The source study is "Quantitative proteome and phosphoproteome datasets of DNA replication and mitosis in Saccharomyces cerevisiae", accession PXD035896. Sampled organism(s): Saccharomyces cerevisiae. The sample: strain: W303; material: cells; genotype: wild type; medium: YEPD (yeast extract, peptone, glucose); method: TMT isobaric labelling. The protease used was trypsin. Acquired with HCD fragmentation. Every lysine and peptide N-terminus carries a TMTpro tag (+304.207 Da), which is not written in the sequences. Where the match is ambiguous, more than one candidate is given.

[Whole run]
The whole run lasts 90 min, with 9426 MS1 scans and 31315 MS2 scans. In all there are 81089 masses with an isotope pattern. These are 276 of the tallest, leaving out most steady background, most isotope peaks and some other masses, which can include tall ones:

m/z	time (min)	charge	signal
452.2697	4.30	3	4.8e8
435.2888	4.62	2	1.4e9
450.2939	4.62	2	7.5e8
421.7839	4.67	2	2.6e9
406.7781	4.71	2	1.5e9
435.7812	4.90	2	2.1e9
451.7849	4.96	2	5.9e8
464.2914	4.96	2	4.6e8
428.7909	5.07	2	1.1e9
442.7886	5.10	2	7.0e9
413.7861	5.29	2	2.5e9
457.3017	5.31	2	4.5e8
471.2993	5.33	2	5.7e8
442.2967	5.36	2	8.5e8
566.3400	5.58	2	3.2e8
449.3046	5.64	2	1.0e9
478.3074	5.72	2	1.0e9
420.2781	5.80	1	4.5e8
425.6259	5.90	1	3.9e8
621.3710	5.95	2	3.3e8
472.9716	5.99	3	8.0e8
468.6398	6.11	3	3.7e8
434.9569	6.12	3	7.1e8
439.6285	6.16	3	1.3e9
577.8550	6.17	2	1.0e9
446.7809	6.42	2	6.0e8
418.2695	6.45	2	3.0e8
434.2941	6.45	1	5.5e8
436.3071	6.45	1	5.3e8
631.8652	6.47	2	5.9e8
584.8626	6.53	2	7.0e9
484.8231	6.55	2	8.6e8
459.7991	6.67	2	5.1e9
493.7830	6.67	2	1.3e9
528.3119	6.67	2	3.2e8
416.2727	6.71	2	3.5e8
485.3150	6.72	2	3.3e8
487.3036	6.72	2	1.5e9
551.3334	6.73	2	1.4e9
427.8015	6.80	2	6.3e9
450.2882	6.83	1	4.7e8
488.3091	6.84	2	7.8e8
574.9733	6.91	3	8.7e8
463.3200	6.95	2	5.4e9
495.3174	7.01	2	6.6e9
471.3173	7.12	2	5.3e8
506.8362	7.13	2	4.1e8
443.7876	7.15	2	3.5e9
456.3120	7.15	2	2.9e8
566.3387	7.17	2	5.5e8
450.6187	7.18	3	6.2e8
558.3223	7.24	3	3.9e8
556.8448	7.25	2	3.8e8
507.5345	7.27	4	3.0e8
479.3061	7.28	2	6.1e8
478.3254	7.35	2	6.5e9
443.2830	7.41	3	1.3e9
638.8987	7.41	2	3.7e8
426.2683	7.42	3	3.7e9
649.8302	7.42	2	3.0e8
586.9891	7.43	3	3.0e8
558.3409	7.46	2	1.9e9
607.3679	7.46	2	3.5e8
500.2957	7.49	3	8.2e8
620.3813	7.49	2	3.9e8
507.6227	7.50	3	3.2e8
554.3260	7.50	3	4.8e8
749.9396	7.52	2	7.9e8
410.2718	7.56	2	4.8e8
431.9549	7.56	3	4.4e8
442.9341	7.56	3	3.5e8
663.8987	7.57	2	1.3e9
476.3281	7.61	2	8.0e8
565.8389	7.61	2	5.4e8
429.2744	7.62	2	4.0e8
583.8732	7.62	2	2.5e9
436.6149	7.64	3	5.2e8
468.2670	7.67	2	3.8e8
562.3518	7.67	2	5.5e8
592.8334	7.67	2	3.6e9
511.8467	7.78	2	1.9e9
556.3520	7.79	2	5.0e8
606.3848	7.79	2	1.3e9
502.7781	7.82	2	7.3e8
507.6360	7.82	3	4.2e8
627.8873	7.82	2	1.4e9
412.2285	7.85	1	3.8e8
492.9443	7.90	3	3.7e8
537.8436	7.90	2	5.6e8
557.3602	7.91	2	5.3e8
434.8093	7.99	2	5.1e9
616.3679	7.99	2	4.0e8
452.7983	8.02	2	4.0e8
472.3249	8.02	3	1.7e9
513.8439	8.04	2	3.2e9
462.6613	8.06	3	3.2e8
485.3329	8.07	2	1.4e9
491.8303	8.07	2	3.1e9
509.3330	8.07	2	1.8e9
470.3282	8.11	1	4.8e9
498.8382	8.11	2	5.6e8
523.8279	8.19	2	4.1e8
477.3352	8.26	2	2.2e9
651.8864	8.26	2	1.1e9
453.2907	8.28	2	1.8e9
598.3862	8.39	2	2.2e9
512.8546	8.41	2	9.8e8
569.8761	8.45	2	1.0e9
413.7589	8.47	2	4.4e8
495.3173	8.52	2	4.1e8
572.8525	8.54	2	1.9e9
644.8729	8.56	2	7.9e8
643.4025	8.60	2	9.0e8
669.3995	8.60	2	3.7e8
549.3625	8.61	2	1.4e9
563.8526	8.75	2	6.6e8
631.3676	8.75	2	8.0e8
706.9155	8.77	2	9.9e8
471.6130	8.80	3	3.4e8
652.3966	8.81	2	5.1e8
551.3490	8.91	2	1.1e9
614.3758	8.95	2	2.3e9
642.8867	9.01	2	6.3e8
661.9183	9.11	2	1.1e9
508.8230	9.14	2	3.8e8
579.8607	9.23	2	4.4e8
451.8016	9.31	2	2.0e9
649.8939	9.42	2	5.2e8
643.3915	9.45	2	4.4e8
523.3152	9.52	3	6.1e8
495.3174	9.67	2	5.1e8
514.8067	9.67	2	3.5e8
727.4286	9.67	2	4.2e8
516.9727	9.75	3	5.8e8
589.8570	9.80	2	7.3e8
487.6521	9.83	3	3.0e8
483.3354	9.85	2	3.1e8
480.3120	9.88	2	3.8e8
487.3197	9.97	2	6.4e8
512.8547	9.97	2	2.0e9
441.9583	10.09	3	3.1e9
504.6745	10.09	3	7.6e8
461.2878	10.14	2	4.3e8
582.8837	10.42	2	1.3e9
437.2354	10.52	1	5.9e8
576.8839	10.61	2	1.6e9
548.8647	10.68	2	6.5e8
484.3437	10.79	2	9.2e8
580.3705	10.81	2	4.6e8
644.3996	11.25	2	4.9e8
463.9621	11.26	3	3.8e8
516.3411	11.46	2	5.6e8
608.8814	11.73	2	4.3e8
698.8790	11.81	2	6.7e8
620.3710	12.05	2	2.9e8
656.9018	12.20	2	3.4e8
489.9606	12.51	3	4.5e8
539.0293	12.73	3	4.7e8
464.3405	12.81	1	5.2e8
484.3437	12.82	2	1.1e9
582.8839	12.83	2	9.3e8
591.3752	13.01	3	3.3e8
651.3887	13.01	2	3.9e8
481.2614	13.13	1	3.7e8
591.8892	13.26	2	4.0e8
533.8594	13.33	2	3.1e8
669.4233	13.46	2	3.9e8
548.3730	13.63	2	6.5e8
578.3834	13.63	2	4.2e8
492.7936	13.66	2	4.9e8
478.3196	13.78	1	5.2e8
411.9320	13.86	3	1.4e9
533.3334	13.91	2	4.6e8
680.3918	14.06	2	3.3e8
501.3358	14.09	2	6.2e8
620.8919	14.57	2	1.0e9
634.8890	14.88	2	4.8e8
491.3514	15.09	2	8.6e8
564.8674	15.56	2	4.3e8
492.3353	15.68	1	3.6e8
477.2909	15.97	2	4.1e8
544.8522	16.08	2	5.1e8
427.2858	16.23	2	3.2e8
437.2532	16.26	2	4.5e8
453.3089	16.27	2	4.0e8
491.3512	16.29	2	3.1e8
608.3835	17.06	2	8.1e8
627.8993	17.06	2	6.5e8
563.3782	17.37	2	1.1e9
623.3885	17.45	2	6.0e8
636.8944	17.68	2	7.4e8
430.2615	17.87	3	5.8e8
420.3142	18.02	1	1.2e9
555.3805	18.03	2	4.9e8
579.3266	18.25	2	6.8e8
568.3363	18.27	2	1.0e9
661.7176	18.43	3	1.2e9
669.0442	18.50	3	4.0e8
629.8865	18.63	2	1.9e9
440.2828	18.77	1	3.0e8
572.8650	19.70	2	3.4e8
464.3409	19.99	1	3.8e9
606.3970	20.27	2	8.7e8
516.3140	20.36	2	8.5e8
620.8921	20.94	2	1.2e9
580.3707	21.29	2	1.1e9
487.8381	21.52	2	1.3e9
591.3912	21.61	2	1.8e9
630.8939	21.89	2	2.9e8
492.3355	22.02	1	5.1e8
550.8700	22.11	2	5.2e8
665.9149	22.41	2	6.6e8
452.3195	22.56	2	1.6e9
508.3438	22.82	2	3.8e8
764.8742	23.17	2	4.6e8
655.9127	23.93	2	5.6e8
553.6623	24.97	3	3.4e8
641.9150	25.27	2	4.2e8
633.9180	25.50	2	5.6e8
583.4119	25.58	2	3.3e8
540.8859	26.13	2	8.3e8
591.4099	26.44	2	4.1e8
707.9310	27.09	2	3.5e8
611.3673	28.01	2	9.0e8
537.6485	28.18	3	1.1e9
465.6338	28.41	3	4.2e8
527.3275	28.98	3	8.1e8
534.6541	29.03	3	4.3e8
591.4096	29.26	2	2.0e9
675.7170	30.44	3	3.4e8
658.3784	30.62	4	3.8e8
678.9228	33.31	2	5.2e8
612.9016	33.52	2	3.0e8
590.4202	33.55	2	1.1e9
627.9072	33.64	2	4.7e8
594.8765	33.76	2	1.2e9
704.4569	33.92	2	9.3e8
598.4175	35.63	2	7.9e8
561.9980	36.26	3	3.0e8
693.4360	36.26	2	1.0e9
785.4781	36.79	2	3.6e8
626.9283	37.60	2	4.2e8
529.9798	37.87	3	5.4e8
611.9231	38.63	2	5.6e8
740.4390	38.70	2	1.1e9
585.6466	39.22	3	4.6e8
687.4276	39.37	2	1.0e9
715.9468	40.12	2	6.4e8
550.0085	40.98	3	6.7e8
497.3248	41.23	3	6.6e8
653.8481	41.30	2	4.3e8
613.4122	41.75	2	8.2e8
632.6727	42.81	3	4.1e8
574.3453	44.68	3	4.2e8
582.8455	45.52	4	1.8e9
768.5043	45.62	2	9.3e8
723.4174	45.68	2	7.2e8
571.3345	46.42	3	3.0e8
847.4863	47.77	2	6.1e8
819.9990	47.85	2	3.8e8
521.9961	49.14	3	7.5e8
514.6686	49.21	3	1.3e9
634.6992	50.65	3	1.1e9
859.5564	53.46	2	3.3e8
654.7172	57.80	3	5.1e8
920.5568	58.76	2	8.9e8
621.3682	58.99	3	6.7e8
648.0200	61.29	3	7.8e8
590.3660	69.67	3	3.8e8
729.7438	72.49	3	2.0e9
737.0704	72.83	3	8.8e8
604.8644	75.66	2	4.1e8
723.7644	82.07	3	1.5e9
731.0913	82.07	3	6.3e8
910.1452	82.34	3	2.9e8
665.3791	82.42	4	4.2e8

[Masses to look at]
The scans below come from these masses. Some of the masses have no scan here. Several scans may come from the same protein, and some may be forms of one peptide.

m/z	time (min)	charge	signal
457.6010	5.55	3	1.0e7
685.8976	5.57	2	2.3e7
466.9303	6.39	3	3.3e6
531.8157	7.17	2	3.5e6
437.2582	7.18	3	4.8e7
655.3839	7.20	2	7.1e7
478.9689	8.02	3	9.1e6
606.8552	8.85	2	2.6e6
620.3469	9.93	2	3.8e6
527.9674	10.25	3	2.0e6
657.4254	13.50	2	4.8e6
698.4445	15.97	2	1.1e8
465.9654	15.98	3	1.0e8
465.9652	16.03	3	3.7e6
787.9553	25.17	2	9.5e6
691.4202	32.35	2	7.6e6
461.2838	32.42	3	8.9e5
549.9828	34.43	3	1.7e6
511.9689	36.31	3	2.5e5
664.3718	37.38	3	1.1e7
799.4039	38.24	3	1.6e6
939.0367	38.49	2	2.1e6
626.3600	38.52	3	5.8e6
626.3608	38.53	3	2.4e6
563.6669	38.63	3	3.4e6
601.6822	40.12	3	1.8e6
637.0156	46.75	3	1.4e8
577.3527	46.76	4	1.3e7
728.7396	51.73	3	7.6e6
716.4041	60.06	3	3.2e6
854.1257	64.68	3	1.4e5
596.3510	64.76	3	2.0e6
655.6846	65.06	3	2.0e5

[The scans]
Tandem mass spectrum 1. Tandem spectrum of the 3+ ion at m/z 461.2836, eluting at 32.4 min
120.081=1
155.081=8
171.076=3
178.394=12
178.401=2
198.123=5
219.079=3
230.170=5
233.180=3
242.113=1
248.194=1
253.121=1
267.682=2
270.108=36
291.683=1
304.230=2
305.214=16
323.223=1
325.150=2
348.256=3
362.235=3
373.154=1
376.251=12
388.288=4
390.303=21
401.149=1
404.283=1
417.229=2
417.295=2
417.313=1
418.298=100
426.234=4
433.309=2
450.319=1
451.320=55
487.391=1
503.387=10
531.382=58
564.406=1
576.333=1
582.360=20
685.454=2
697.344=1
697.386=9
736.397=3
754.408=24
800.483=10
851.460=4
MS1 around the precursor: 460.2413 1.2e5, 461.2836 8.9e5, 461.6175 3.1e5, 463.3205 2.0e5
Fragment ions: y1 451.320; y2 582.360; y2^2+ 291.683; y3 697.386; y4 754.408; y5 851.460; y5^2+ 426.234; b1 418.298; b2 531.382; b4 685.454; b5 800.483; y1-H2O 433.309; y4-H2O 736.397; y5-H2O^2+ 417.229; a1 390.303; a2 503.387; PG internal 155.081; PGD internal 270.108; PGDM internal 401.149; whole tag 305.214
Sequence: LIPGDMK 0.99
Protein: Altered inheritance of mitochondria protein 21 (AIM21, P40563)

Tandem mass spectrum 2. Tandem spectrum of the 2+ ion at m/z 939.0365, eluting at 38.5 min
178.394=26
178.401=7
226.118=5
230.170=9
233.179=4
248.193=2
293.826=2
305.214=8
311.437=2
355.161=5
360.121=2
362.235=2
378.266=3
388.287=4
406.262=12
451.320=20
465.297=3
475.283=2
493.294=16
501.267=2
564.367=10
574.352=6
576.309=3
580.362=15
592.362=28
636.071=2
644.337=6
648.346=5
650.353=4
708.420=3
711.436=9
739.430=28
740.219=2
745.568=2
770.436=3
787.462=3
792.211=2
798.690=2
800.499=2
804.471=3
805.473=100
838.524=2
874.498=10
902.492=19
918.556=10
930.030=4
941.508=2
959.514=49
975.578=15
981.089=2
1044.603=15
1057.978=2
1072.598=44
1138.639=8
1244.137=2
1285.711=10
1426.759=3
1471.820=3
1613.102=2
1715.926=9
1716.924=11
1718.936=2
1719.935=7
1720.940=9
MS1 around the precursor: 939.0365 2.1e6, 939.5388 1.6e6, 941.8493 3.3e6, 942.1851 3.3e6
Fragment ions: y1 451.320; y2 580.362; y3 708.420; y4 805.473; y5 918.556; y6 975.578; y7 1138.639; y8 1285.711; y10 1471.820; b1 406.262; b2 493.294; b3 592.362; b4 739.430; b5 902.492; b6 959.514; b7 1072.598; b10 1426.759; y4-H2O 787.462; b2-H2O 475.283; b3-H2O 574.352; b6-H2O 941.508; a1 378.266; a2 465.297; a3 564.367; a4 711.436; a5 874.498; a7 1044.603; precursor-H2O^2+ 930.030; PQ internal 226.118; PQE internal 355.161; whole tag 305.214
Sequence: TSVFYGLPQEK 0.99
Protein: Nascent polypeptide-associated complex subunit beta-1 (EGD1, Q02642)

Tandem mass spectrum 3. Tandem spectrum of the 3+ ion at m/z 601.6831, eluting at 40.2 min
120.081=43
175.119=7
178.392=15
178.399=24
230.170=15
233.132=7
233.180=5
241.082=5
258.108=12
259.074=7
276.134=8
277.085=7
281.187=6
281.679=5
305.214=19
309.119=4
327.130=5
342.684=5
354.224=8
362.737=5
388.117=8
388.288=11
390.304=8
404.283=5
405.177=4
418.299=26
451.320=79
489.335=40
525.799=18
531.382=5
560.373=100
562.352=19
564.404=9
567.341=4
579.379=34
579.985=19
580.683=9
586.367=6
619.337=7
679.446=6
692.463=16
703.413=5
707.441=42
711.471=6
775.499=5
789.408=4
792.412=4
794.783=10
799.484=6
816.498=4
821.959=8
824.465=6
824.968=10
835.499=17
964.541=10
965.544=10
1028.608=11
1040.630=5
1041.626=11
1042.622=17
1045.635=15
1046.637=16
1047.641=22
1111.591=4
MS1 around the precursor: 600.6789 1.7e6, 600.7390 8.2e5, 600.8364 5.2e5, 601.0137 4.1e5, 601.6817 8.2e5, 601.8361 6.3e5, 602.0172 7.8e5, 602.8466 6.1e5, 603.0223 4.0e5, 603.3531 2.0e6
Fragment ions: y1 451.320; y2 579.379; y3 692.463; b1 418.299; b2 489.335; b3 560.373; b4 707.441; b5 835.499; b6 964.541; y2-NH3 562.352; y2-NH3^2+ 281.679; y4-CH4SO 775.499; a1 390.304; a4 679.446; QE internal 258.108; EM(ox)-H2O internal 259.074; FQ internal 276.134; EM(ox) internal 277.085; FQE internal 405.177; imm(F) 120.081; whole tag 305.214; b6 iso1 965.544
Sequence: IAAFQEM(ox)LQK 0.99
Protein: Altered inheritance of mitochondria protein 21 (AIM21, P40563)

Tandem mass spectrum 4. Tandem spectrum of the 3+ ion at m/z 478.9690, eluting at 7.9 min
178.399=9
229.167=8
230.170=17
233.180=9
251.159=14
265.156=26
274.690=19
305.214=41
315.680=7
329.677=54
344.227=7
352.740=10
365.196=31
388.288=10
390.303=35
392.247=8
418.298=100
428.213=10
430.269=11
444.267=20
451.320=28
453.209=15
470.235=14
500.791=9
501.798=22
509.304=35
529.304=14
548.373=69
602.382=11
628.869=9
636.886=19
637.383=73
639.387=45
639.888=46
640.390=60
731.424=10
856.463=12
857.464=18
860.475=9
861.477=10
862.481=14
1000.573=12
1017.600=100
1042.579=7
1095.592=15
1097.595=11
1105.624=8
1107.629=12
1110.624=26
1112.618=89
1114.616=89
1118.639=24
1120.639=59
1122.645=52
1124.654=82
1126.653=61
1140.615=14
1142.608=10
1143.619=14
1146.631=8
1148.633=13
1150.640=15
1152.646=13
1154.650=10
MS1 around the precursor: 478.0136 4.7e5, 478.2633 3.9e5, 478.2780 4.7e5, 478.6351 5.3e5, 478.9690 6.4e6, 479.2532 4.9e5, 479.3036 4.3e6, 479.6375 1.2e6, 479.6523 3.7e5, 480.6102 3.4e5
Fragment ions: y1 451.320; y2 548.373; y2^2+ 274.690; y3^2+ 352.740; y6 1017.600; y6^2+ 509.304; b1 418.298; b3 602.382; b4 731.424; b5^2+ 444.267; y3-NH3^2+ 344.227; y6-NH3 1000.573; y6-NH3^2+ 500.791; a1 390.303; PSER internal 470.235; whole tag 305.214
Sequence: IPSERPK 0.95
Protein: Altered inheritance of mitochondria protein 21 (AIM21, P40563)

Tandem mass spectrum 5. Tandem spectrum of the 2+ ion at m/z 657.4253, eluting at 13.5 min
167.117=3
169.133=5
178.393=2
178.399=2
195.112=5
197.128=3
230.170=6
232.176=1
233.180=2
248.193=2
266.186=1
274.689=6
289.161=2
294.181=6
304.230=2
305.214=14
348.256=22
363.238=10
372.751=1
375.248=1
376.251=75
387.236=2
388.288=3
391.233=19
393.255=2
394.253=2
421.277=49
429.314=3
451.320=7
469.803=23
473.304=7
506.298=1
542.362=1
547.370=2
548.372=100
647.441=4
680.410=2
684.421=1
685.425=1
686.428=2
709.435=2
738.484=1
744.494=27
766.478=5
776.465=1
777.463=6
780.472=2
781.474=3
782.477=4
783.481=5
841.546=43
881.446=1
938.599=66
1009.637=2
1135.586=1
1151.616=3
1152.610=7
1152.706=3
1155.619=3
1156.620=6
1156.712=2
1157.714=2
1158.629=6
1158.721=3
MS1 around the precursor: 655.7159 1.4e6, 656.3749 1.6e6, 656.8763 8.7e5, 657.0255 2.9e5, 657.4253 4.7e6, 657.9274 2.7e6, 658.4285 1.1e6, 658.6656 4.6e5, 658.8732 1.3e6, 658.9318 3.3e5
Fragment ions: y1 451.320; y2 548.372; y3 647.441; y4 744.494; y4^2+ 372.751; y5 841.546; y5^2+ 421.277; y6 938.599; y6^2+ 469.803; b1 376.251; b2 473.304; b5 766.478; a1 348.256; a3 542.362; a5 738.484; PP-CO internal 167.117; PV-CO internal 169.133; PP internal 195.112; PV internal 197.128; PPV internal 294.181; PPPV internal 391.233; whole tag 305.214
Sequence: APPPVPK 0.99
Protein: Altered inheritance of mitochondria protein 21 (AIM21, P40563)

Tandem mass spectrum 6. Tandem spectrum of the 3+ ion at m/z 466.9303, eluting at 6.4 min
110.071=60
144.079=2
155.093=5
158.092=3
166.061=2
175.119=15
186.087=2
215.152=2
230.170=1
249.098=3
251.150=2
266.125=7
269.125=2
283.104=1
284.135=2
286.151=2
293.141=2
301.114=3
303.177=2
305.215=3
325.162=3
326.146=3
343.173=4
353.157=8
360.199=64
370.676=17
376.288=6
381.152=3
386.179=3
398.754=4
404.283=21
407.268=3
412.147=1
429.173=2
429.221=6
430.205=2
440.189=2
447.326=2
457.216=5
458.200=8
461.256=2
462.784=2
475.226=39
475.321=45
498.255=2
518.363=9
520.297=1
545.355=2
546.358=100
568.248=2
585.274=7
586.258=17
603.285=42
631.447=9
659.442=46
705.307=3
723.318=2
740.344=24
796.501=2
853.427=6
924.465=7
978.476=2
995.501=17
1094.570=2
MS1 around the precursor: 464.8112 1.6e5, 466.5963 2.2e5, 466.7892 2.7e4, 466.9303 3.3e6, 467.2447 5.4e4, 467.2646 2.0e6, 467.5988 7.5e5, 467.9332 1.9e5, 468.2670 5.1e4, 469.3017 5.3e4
Fragment ions: y1 175.119; y2 303.177; y3 360.199; y4 475.226; y5 603.285; y6 740.344; y6^2+ 370.676; y7 853.427; y8 924.465; y9 995.501; y9^2+ 498.255; b1 404.283; b2 475.321; b3 546.358; b4 659.442; b5 796.501; b5^2+ 398.754; b6^2+ 462.784; b7^2+ 520.297; y1-NH3 158.092; y2-NH3 286.151; y3-NH3 343.173; y4-H2O 457.216; y4-NH3 458.200; y5-NH3 586.258; y6-NH3 723.318; y9-NH3 978.476; a1 376.288; a2 447.326; a3 518.363; a4 631.447; precursor-NH3^3+ 461.256; GQ internal 186.087; IH internal 251.150; HQ internal 266.125; QN(deam)G internal 301.114; HQN(deam) internal 381.152; QN(deam)GQ internal 429.173; imm(H) 110.071; whole tag 305.215
Sequence: VAAIHQN(deam)GQR 0.99
Protein: Altered inheritance of mitochondria protein 21 (AIM21, P40563)

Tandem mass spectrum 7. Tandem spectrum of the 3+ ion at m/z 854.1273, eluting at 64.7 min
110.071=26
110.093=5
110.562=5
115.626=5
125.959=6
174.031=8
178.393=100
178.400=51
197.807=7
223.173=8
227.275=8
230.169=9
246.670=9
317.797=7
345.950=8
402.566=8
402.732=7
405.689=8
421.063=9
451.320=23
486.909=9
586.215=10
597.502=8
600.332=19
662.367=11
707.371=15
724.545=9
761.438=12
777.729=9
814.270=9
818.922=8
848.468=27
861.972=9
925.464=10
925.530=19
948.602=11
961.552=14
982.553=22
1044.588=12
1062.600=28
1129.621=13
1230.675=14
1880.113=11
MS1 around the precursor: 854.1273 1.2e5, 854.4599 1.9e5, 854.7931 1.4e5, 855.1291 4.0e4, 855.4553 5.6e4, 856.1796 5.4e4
Fragment ions: y1 451.320; y5 925.530; y6 982.553; y7 1129.621; y8 1230.675; b3 662.367; b4 761.438; b5 848.468; b6 961.552; b7 1062.600; b8^2+ 600.332; b7-H2O 1044.588; b10-H2O^2+ 707.371; imm(H) 110.071
Sequence: LEDVSITHMTFGPEFTK 0.99
Protein: Prohibitin-1 (PHB1, P40961)

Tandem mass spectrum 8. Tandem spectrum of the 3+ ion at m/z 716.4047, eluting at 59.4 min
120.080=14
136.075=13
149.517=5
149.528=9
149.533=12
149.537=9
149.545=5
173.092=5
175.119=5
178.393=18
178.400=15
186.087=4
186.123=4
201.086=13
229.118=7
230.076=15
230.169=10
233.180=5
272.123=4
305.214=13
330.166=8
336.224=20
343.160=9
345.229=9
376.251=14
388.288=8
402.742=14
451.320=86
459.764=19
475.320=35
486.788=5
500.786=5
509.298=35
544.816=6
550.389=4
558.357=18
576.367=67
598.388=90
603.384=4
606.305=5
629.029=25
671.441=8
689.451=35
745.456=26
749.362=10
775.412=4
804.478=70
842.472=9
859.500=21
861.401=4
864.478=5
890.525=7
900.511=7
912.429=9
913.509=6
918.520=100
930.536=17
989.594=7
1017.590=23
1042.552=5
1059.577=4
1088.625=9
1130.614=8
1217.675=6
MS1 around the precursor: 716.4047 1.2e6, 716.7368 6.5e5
Fragment ions: y1 451.320; y2 598.388; y3 745.456; y4 859.500; y5 930.536; y6 1059.577; y7 1130.614; b1 376.251; b2 475.320; b3 576.367; b4 689.451; b5 804.478; b6 918.520; b7 1017.590; b8 1088.625; b9 1217.675; y4-NH3 842.472; y5-NH3 913.509; y6-NH3 1042.552; b3-H2O 558.357; b4-H2O 671.441; b6-H2O 900.511; a6 890.525; a7 989.594; AE-CO internal 173.092; AN internal 186.087; AE internal 201.086; ID internal 229.118; DN internal 230.076; AEA internal 272.123; TID internal 330.166; IDN internal 343.160; imm(F) 120.080; whole tag 305.214
Sequence: AVTIDNVAEANFFK 0.99
Protein: Nascent polypeptide-associated complex subunit beta-1 (EGD1, Q02642)

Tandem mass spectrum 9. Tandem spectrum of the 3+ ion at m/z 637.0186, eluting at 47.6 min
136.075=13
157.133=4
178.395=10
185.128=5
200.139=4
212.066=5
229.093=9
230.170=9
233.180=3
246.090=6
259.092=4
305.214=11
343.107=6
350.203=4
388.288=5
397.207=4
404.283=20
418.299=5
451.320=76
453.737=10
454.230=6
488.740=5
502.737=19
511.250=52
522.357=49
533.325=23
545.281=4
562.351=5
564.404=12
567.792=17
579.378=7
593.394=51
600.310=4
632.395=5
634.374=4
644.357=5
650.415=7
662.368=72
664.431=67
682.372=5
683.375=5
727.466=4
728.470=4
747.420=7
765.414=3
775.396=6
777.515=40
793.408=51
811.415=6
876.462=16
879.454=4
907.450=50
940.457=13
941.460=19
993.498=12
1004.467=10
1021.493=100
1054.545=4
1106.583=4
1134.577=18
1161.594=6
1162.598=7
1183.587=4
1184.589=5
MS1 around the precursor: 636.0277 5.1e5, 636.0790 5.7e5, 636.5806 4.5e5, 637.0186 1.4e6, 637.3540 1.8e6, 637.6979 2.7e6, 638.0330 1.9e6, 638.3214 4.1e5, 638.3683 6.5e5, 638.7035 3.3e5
Fragment ions: y1 451.320; y2 564.404; y3 727.466; b3 682.372; b4 811.415; b5 940.457; b4-H2O 793.408; imm(Y) 136.075; whole tag 305.214
Sequence: FTEEEIEYLK 0.98
Protein: Nicotinate phosphoribosyltransferase (NPT1, P39683)

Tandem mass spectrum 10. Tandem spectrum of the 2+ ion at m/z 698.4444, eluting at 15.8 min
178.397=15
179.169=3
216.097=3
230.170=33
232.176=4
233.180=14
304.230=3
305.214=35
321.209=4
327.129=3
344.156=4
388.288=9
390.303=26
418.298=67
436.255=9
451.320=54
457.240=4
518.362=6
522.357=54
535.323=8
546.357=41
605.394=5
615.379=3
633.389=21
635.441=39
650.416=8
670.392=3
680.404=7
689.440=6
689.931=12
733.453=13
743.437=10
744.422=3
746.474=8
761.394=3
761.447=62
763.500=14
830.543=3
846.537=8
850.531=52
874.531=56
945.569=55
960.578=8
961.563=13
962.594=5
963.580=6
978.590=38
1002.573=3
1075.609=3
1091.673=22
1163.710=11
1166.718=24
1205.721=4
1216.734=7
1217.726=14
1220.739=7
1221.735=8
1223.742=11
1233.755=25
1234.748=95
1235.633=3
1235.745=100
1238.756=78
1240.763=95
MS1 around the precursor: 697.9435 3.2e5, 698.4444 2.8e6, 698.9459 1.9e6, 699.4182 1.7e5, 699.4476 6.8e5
Fragment ions: y1 451.320; y2 522.357; y3 635.441; y4 763.500; y5 850.531; y6 978.590; b1 418.298; b2 546.357; b3 633.389; b4 761.447; b5 874.531; b6 945.569; y4-NH3 746.474; y6-H2O 960.578; y6-NH3 961.563; b3-H2O 615.379; b4-H2O 743.437; b4-NH3 744.422; a1 390.303; a2 518.362; a3 605.394; a4 733.453; a5 846.537; precursor-H2O^2+ 689.440; precursor-NH3^2+ 689.931; QS internal 216.097; QSQ internal 344.156; QSQL internal 457.240; whole tag 305.214
Sequence: LQSQLAK 0.99
Protein: Nascent polypeptide-associated complex subunit beta-1 (EGD1, Q02642)

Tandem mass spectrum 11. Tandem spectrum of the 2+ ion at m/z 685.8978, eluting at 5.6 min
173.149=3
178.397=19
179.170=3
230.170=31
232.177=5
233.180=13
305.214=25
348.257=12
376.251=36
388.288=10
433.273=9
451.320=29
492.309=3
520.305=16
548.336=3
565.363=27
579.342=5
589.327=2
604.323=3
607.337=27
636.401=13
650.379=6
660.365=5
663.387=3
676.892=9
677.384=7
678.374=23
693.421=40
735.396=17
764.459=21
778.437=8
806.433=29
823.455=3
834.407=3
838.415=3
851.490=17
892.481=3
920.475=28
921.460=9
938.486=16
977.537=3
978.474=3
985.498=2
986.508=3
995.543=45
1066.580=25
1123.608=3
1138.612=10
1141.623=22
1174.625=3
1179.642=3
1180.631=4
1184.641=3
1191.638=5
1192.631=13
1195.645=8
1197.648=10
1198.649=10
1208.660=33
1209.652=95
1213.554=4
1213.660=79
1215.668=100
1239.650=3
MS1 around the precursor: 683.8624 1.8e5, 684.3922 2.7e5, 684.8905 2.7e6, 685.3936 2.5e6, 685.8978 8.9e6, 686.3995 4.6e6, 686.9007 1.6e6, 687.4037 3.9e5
Fragment ions: y1 451.320; y2 565.363; y3 636.401; y4 693.421; y5 764.459; y6 851.490; y8 995.543; b1 376.251; b2 433.273; b3 520.305; b4 607.337; b5 678.374; b6 735.396; b7 806.433; b8 920.475; y2-NH3 548.336; y8-H2O 977.537; b4-H2O 589.327; b5-H2O 660.365; a1 348.257; a3 492.309; a4 579.342; a5 650.379; a7 778.437; a8 892.481; precursor-H2O^2+ 676.892; precursor-NH3^2+ 677.384; whole tag 305.214
Sequence: AGSSAGANK 0.99
Protein: Nascent polypeptide-associated complex subunit beta-1 (EGD1, Q02642)

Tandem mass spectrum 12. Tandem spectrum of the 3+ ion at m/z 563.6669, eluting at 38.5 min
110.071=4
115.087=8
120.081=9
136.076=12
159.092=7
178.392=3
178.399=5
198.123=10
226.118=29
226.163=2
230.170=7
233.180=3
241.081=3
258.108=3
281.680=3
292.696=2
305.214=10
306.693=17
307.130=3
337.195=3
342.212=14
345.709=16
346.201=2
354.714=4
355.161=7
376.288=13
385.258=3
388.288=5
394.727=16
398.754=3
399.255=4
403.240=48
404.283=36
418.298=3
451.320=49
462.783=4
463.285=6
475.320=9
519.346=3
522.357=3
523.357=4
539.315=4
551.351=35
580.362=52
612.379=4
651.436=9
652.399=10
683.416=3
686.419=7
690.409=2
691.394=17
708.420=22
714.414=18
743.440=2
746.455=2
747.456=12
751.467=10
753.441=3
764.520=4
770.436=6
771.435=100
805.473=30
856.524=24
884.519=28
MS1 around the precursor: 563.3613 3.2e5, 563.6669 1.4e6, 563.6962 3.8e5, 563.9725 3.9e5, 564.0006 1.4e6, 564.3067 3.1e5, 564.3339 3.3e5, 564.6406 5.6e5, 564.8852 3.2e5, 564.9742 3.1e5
Against scan 2, the neutral mass is about 188.08 Da lighter. Shared peaks include scan 2's y1, y2, y3 and y4. Moved by the same mass: that scan's b3 to 404.283 (b1 here), b4 to 551.351 (b2 here), b5 to 714.414 (b3 here), b6 to 771.435 (b4 here), b7 to 884.519 (b5 here).
Fragment ions: y1 451.320; y1^2+ 226.163; y2 580.362; y3 708.420; y3^2+ 354.714; y4 805.473; y4^2+ 403.240; b1 404.283; b2 551.351; b3 714.414; b4 771.435; b5 884.519; y2-H2O^2+ 281.680; y3-H2O 690.409; y3-NH3 691.394; y3-H2O^2+ 345.709; y3-NH3^2+ 346.201; y4-NH3^2+ 394.727; a1 376.288; a2 523.357; a3 686.419; a4 743.440; a5 856.524; PQ-CO internal 198.123; PQ internal 226.118; QE internal 258.108; PQE internal 355.161; imm(F) 120.081; imm(Y) 136.076; whole tag 305.214
Sequence: VFYGLPQEK 0.99
Protein: Nascent polypeptide-associated complex subunit beta-1 (EGD1, Q02642)

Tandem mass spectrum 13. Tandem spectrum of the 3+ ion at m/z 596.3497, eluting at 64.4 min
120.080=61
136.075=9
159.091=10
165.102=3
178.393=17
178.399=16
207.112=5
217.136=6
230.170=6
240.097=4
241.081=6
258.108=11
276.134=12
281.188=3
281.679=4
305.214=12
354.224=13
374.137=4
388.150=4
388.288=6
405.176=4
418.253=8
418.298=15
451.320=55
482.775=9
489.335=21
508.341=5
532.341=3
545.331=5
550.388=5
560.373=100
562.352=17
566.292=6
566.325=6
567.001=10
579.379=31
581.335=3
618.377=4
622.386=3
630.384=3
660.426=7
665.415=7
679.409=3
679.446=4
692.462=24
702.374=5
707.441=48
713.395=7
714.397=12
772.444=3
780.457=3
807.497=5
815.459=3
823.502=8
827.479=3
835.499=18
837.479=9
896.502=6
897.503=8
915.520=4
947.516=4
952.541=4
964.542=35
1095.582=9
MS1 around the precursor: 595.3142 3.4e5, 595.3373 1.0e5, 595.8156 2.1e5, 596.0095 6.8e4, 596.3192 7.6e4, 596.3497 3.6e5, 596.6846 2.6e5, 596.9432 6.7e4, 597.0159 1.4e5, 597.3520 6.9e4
Relative to scan 3, this peptide measures about 16.00 Da lighter. The peaks in common include scan 3's b2, b3, b4, b5, b6, y1, y2 and y3.
Fragment ions: y1 451.320; y2 579.379; y3 692.462; y4 823.502; y5 952.541; b1 418.298; b2 489.335; b3 560.373; b4 707.441; b5 835.499; b6 964.542; b7 1095.582; y2-NH3 562.352; y2-NH3^2+ 281.679; b6-NH3 947.516; a4 679.446; QE-H2O internal 240.097; QE internal 258.108; FQ internal 276.134; FQE internal 405.176; imm(F) 120.080; whole tag 305.214
Sequence: IAAFQEMLQK 0.99
Protein: Altered inheritance of mitochondria protein 21 (AIM21, P40563)

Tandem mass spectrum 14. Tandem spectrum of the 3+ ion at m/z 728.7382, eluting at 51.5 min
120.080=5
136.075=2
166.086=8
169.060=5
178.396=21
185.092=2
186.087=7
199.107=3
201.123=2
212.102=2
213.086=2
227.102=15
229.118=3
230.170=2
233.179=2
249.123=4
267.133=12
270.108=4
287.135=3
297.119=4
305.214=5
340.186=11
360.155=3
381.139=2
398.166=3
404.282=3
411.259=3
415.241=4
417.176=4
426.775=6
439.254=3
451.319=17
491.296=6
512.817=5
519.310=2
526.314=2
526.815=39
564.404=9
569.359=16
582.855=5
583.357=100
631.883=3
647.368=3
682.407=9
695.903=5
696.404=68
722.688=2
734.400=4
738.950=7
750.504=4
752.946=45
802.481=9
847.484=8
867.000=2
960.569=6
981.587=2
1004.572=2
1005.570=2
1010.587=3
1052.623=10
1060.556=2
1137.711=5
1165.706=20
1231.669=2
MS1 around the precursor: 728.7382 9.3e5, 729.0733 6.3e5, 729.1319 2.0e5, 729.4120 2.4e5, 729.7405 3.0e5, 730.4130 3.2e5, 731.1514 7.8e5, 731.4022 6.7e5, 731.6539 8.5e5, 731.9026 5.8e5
Fragment ions: y1 166.086; y2 267.133; b2^2+ 426.775; b3 981.587; b3^2+ 491.296; b4 1052.623; b4^2+ 526.815; b5 1165.706; b5^2+ 583.357; b6^2+ 631.883; b7^2+ 696.404; b8^2+ 752.946; b9^2+ 802.481; b10^2+ 867.000; y2-H2O 249.123; a5 1137.711; GQ internal 186.087; PE-CO internal 199.107; VE-CO internal 201.123; PE internal 227.102; VE internal 229.118; GQT internal 287.135; IPE internal 340.186; PELV internal 439.254; imm(F) 120.080; whole tag 305.214
Sequence: KDEAIPELVEGQTF 0.99
Protein: Nascent polypeptide-associated complex subunit beta-1 (EGD1, Q02642)

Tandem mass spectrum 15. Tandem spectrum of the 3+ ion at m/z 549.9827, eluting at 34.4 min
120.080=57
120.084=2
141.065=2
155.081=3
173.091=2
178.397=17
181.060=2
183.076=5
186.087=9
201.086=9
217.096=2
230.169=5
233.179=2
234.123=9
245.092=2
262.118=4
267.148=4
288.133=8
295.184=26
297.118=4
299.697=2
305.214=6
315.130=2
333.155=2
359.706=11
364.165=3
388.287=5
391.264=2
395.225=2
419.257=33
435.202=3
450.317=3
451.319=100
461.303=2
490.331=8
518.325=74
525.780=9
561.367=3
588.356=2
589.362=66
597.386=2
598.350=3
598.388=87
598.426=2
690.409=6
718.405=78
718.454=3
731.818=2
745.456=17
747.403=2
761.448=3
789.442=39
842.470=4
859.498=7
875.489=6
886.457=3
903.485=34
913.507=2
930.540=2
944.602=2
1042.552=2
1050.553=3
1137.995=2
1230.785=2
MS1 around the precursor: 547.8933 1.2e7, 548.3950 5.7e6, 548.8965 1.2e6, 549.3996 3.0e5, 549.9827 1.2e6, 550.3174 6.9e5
Relative to scan 8, the neutral mass is about 499.27 Da lighter. Recurring here: scan 8's y1, y2, y3, y4 and y5. Shifted by that mass: scan 8's b6 to 419.257 (b1 here), b7 to 518.325 (b2 here), b8 to 589.362 (b3 here), b9 to 718.405 (b4 here).
Fragment ions: y1 451.319; y2 598.388; y2^2+ 299.697; y3 745.456; y4 859.498; y5 930.540; b1 419.257; b2 518.325; b3 589.362; b4 718.405; b5 789.442; b6 903.485; b7 1050.553; y4-NH3 842.470; y5-NH3 913.507; y6-NH3 1042.552; b6-NH3 886.457; a1 391.264; a2 490.331; a3 561.367; a4 690.409; a5 761.448; a6 875.489; AE-CO internal 173.091; AE-H2O internal 183.076; AN internal 186.087; AE internal 201.086; NF-CO internal 234.123; NF internal 262.118; EAN-H2O internal 297.118; EAN internal 315.130; ANF internal 333.155; imm(F) 120.080; whole tag 305.214
Sequence: NVAEANFFK 0.99
Protein: Nascent polypeptide-associated complex subunit beta-1 (EGD1, Q02642) (or a close relative)

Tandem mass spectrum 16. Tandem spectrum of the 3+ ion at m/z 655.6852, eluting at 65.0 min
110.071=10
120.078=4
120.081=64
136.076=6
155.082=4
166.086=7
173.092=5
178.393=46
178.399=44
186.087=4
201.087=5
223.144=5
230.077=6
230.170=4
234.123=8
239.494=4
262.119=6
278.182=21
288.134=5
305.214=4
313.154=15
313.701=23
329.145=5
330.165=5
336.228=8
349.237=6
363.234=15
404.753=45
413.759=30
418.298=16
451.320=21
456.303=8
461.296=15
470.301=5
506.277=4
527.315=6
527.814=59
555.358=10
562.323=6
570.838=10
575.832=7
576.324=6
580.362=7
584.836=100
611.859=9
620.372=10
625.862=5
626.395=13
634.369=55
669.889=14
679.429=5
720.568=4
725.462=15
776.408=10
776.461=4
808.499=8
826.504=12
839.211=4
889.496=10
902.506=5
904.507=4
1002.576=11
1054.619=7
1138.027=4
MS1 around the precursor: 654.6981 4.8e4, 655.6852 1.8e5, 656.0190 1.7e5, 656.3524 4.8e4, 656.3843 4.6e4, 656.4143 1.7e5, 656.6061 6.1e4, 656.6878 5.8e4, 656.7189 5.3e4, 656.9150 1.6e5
Fragment ions: y1 166.086; y2 313.154; b1 418.298; b2 555.358; b2^2+ 278.182; b3 626.395; b3^2+ 313.701; b4 725.462; b4^2+ 363.234; b5 826.504; b5^2+ 413.759; b6^2+ 470.301; b7 1054.619; b7^2+ 527.814; b8^2+ 584.836; b9^2+ 634.369; b10^2+ 669.889; b5-H2O 808.499; b5-H2O^2+ 404.753; b6-H2O^2+ 461.296; b8-H2O^2+ 575.832; b8-NH3^2+ 576.324; b9-NH3^2+ 625.862; AE-CO internal 173.092; AN internal 186.087; AE internal 201.087; DN internal 230.077; NF-CO internal 234.123; NF internal 262.119; DNV internal 329.145; TID internal 330.165; imm(H) 110.071; imm(F) 120.081; whole tag 305.214
Sequence: LHAVTIDNVAEANFF 0.99
Protein: Nascent polypeptide-associated complex subunit beta-1 (EGD1, Q02642)

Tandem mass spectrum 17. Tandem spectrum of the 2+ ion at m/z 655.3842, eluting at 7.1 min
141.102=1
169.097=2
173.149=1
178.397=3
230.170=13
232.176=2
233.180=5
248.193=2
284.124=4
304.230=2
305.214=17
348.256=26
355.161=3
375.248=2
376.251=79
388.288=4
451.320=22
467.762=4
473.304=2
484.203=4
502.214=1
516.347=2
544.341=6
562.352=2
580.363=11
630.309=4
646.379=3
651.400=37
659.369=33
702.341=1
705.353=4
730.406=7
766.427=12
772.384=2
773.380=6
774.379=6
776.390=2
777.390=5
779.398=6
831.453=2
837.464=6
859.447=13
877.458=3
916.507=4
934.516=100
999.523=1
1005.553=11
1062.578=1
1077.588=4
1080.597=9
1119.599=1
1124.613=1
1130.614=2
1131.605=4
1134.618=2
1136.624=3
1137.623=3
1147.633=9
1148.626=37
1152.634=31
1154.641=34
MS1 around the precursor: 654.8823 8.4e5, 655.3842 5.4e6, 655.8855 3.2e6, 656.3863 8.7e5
Fragment ions: y1 451.320; y2 580.363; y3 651.400; y4 766.427; y5 837.464; y6 934.516; y6^2+ 467.762; b1 376.251; b2 473.304; b3 544.341; b4 659.369; b5 730.406; b6 859.447; y2-H2O 562.352; y6-H2O 916.507; a1 348.256; a3 516.347; a6 831.453; precursor-H2O^2+ 646.379; PA-CO internal 141.102; PA internal 169.097; PAD internal 284.124; PADA internal 355.161; PADAE internal 484.203; whole tag 305.214
Sequence: APADAEK 0.99
Protein: Nascent polypeptide-associated complex subunit beta-1 (EGD1, Q02642)

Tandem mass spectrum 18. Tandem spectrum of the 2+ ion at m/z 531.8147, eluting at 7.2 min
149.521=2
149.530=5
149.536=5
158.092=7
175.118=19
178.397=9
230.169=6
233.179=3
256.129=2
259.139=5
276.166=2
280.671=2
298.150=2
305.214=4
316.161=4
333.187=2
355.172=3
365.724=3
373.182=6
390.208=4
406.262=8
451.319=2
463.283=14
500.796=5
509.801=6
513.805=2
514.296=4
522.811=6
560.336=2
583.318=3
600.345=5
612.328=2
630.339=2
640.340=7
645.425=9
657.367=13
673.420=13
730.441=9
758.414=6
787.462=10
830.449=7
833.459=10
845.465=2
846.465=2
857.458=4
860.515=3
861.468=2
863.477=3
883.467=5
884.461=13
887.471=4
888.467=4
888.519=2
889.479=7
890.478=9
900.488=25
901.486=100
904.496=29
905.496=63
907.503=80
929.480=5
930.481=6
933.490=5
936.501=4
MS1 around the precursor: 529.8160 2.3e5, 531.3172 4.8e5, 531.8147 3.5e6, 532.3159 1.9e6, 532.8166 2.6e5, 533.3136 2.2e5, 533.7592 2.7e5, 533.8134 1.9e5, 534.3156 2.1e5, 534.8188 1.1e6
Fragment ions: y1 175.118; y2 276.166; y3 333.187; y4 390.208; y6 600.345; y7 657.367; b1 406.262; b2 463.283; b3 560.336; b4 673.420; b5 730.441; b6 787.462; y1-NH3 158.092; y2-NH3 259.139; y3-NH3 316.161; y4-NH3 373.182; y6-NH3 583.318; y7-NH3 640.340; a4 645.425; precursor-H2O^2+ 522.811; whole tag 305.214
Sequence: TGPLGGTR 0.99
Protein: Altered inheritance of mitochondria protein 21 (AIM21, P40563)

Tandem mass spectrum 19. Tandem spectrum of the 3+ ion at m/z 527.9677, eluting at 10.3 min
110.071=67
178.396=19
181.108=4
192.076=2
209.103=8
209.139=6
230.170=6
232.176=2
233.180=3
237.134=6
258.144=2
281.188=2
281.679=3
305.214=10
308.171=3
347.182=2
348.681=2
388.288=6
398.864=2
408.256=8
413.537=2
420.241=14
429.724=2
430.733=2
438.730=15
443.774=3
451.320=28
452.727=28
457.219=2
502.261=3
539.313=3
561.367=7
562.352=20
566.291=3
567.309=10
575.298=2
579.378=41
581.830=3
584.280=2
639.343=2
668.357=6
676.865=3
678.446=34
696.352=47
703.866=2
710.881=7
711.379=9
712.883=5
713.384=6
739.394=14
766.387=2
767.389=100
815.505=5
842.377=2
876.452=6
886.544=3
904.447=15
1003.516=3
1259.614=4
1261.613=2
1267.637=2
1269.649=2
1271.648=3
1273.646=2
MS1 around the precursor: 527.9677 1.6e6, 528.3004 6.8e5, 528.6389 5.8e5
Fragment ions: y1 451.320; y2 579.378; y3 678.446; y4 815.505; y4^2+ 408.256; y5 886.544; y5^2+ 443.774; y7^2+ 581.830; b1 420.241; b2 567.309; b3 696.352; b4 767.389; b5 904.447; b5^2+ 452.727; b6 1003.516; b6^2+ 502.261; b7^2+ 566.291; y2-H2O 561.367; y2-NH3 562.352; y2-NH3^2+ 281.679; a2 539.313; a3 668.357; a4 739.394; a5 876.452; AH-CO internal 181.108; AH internal 209.103; HV-CO internal 209.139; HV internal 237.134; AHV internal 308.171; imm(H) 110.071; whole tag 305.214
Sequence: DFEAHVQK 0.99
Protein: Altered inheritance of mitochondria protein 21 (AIM21, P40563)

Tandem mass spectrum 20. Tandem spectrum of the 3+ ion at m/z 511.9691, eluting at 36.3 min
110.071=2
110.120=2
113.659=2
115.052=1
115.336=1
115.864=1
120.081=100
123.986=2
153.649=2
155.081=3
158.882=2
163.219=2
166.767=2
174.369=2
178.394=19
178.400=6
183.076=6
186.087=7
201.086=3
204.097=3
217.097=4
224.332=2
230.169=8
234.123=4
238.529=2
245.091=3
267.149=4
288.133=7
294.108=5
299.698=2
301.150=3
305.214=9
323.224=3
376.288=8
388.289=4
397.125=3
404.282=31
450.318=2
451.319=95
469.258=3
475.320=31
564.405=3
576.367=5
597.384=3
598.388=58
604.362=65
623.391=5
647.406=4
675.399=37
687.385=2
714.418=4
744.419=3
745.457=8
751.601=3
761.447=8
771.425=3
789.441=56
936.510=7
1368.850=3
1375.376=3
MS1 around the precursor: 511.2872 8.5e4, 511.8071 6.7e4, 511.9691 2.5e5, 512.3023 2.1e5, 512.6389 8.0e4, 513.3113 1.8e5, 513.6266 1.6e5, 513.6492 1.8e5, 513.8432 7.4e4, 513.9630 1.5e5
Relative to scan 15, the neutral mass is about 114.04 Da lighter. Recurring here: scan 15's y1, y2, y2^2+ and y3. Shifted by that mass: that scan's b2 to 404.282 (b1 here), b3 to 475.320 (b2 here), b4 to 604.362 (b3 here), b5 to 675.399 (b4 here), b6 to 789.441 (b5 here).
Fragment ions: y1 451.319; y2 598.388; y2^2+ 299.698; y3 745.457; b1 404.282; b2 475.320; b3 604.362; b4 675.399; b5 789.441; b6 936.510; b5-H2O 771.425; a1 376.288; a3 576.367; a4 647.406; a5 761.447; AE-H2O internal 183.076; AN internal 186.087; AE internal 201.086; imm(F) 120.081; whole tag 305.214
Sequence: VAEANFFK 0.99
Protein: Nascent polypeptide-associated complex subunit beta-1 (EGD1, Q02642) (or a close relative)

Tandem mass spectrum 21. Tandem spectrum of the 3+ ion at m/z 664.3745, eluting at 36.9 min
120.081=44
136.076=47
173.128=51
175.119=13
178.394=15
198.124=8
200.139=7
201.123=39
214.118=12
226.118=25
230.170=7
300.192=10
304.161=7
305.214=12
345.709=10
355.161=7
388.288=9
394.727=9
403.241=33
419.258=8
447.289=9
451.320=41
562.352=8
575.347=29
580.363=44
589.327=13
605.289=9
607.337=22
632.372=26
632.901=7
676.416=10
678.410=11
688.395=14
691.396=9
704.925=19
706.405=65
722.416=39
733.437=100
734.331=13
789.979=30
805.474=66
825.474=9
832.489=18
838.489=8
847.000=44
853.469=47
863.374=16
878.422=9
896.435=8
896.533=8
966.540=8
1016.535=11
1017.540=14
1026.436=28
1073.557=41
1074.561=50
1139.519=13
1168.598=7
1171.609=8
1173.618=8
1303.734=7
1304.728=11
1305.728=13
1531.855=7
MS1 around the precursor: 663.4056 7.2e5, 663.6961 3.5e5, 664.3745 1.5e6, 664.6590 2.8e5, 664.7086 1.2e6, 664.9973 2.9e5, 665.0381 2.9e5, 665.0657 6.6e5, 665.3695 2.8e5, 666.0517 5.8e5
Against scan 2, this peptide measures about 114.04 Da heavier. The peaks in common include scan 2's y1, y2 and y4. Shifted by that mass: that scan's b2 to 607.337 (b3 here), b3 to 706.405 (b4 here), b4 to 853.469 (b5 here), b5 to 1016.535 (b6 here), b6 to 1073.557 (b7 here).
Fragment ions: y1 451.320; y2 580.363; y4 805.474; y4^2+ 403.241; b1 419.258; b3 607.337; b4 706.405; b5 853.469; b6 1016.535; b7 1073.557; y2-H2O 562.352; y3-NH3 691.396; y3-H2O^2+ 345.709; y4-NH3^2+ 394.727; b3-H2O 589.327; b4-H2O 688.395; a4 678.410; a5 825.474; PQE internal 355.161; imm(F) 120.081; imm(Y) 136.076; whole tag 305.214; b6 iso1 1017.540; b7 iso1 1074.561
Sequence: NTSVFYGLPQEK 0.99
Protein: Nascent polypeptide-associated complex subunit beta-1 (EGD1, Q02642)

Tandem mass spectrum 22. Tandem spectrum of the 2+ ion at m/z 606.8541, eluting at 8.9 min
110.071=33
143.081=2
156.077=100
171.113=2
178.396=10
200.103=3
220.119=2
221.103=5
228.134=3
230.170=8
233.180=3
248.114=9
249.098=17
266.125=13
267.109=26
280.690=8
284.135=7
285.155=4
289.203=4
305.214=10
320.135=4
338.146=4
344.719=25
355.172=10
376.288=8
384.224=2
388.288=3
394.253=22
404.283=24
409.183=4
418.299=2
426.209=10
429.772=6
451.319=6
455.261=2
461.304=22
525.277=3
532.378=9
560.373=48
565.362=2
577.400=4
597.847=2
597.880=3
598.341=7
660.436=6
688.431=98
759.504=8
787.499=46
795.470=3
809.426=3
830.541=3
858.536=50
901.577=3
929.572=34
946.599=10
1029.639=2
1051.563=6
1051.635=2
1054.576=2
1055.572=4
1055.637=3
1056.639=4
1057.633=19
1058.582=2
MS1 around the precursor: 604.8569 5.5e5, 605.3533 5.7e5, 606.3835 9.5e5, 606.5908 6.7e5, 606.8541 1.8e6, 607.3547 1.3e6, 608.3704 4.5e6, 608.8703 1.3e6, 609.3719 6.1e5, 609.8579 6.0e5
Fragment ions: y1 156.077; y2 284.135; y3 355.172; y4 426.209; y5 525.277; y8 809.426; b1 404.283; b2 461.304; b3 560.373; b4 688.431; b5 787.499; b6 858.536; b7 929.572; b8 1057.633; y2-H2O 266.125; y2-NH3 267.109; y3-NH3 338.146; y4-NH3 409.183; a1 376.288; a3 532.378; a4 660.436; a5 759.504; a6 830.541; a7 901.577; a8 1029.639; precursor-H2O^2+ 597.847; precursor-NH3^2+ 598.341; AA internal 143.081; VA internal 171.113; AQ internal 200.103; VQ internal 228.134; GVQ internal 285.155; GVQV internal 384.224; imm(H) 110.071; whole tag 305.214
Sequence: VGVQVAAQH 0.99
Protein: Nascent polypeptide-associated complex subunit beta-1 (EGD1, Q02642)

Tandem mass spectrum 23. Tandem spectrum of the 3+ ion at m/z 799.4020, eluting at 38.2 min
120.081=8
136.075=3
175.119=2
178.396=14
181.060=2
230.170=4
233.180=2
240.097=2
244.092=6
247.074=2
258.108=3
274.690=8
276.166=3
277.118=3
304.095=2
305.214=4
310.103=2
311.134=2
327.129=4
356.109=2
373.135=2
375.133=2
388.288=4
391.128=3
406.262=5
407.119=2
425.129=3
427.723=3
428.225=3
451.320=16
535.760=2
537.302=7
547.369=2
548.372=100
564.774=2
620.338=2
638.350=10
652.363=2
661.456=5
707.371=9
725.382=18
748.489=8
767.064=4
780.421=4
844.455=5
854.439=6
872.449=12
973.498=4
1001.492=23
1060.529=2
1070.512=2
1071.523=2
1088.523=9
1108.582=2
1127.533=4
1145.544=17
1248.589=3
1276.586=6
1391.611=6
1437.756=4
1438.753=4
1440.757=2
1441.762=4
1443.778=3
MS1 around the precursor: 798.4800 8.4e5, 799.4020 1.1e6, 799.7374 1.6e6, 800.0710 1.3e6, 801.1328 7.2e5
Fragment ions: y1 451.320; y2 548.372; y2^2+ 274.690; y3 661.456; y4 748.489; b1 406.262; b2 537.302; b3 638.350; b4 725.382; b5 872.449; b6 1001.492; b7 1088.523; b8 1145.544; b9 1276.586; b10 1391.611; b3-H2O 620.338; b4-H2O 707.371; b5-H2O 854.439; b7-H2O 1070.512; b8-H2O 1127.533; a5 844.455; a6 973.498; a7 1060.529; a9 1248.589; QE-H2O internal 240.097; DQ internal 244.092; MD internal 247.074; QE internal 258.108; FE internal 277.118; GMD internal 304.095; DQE internal 373.135; MDQ internal 375.133; SGMD internal 391.128; imm(F) 120.081; whole tag 305.214; b7-H2O iso1 1071.523
Sequence: TMTSFESGMDQESLPK 0.99
Protein: Altered inheritance of mitochondria protein 21 (AIM21, P40563)

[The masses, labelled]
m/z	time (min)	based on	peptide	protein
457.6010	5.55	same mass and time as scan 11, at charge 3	AGSSAGANK	EGD1
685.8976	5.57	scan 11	AGSSAGANK	EGD1
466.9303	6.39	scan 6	VAAIHQN(deam)GQR	AIM21
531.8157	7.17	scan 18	TGPLGGTR	AIM21
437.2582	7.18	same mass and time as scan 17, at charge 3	APADAEK	EGD1
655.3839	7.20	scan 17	APADAEK	EGD1
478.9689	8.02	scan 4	IPSERPK	AIM21
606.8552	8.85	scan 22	VGVQVAAQH	EGD1
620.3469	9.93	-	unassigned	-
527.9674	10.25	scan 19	DFEAHVQK	AIM21
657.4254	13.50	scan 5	APPPVPK	AIM21
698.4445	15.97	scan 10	LQSQLAK	EGD1
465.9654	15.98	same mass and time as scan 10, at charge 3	LQSQLAK	EGD1
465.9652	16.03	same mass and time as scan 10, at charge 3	LQSQLAK	EGD1
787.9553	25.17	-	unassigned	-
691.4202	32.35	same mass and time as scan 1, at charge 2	LIPGDMK	AIM21
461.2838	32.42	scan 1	LIPGDMK	AIM21
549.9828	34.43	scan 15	NVAEANFFK	EGD1 (or a close relative)
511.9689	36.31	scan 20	VAEANFFK	EGD1 (or a close relative)
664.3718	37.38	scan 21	NTSVFYGLPQEK	EGD1
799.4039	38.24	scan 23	TMTSFESGMDQESLPK	AIM21
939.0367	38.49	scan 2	TSVFYGLPQEK	EGD1
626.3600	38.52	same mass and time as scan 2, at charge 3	TSVFYGLPQEK	EGD1
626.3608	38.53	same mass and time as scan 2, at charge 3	TSVFYGLPQEK	EGD1
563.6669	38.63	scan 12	VFYGLPQEK	EGD1
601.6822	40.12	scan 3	IAAFQEM(ox)LQK	AIM21
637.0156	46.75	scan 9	FTEEEIEYLK	NPT1
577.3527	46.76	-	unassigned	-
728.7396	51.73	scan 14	KDEAIPELVEGQTF	EGD1
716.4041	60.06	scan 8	AVTIDNVAEANFFK	EGD1
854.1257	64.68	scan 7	LEDVSITHMTFGPEFTK	PHB1
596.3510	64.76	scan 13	IAAFQEMLQK	AIM21
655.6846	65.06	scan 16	LHAVTIDNVAEANFF	EGD1

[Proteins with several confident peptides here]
- Scans 1, 3, 4, 5, 6, 13, 18, 19 and 23: 8 peptides of Altered inheritance of mitochondria protein 21 (AIM21, P40563). These scans cover residues 58-73, 128-137, 212-218, 341-348, 379-385, 388-394, 400-409 and 494-501 of its 679 residues.
- Scans 2, 8, 10, 11, 12, 14, 15, 16, 17, 20, 21 and 22: 12 peptides of Nascent polypeptide-associated complex subunit beta-1 (EGD1, Q02642). These scans cover residues 31-39, 44-66, 77-97 and 132-152 of its 157 residues. 2 of the peptides could also come from a close relative.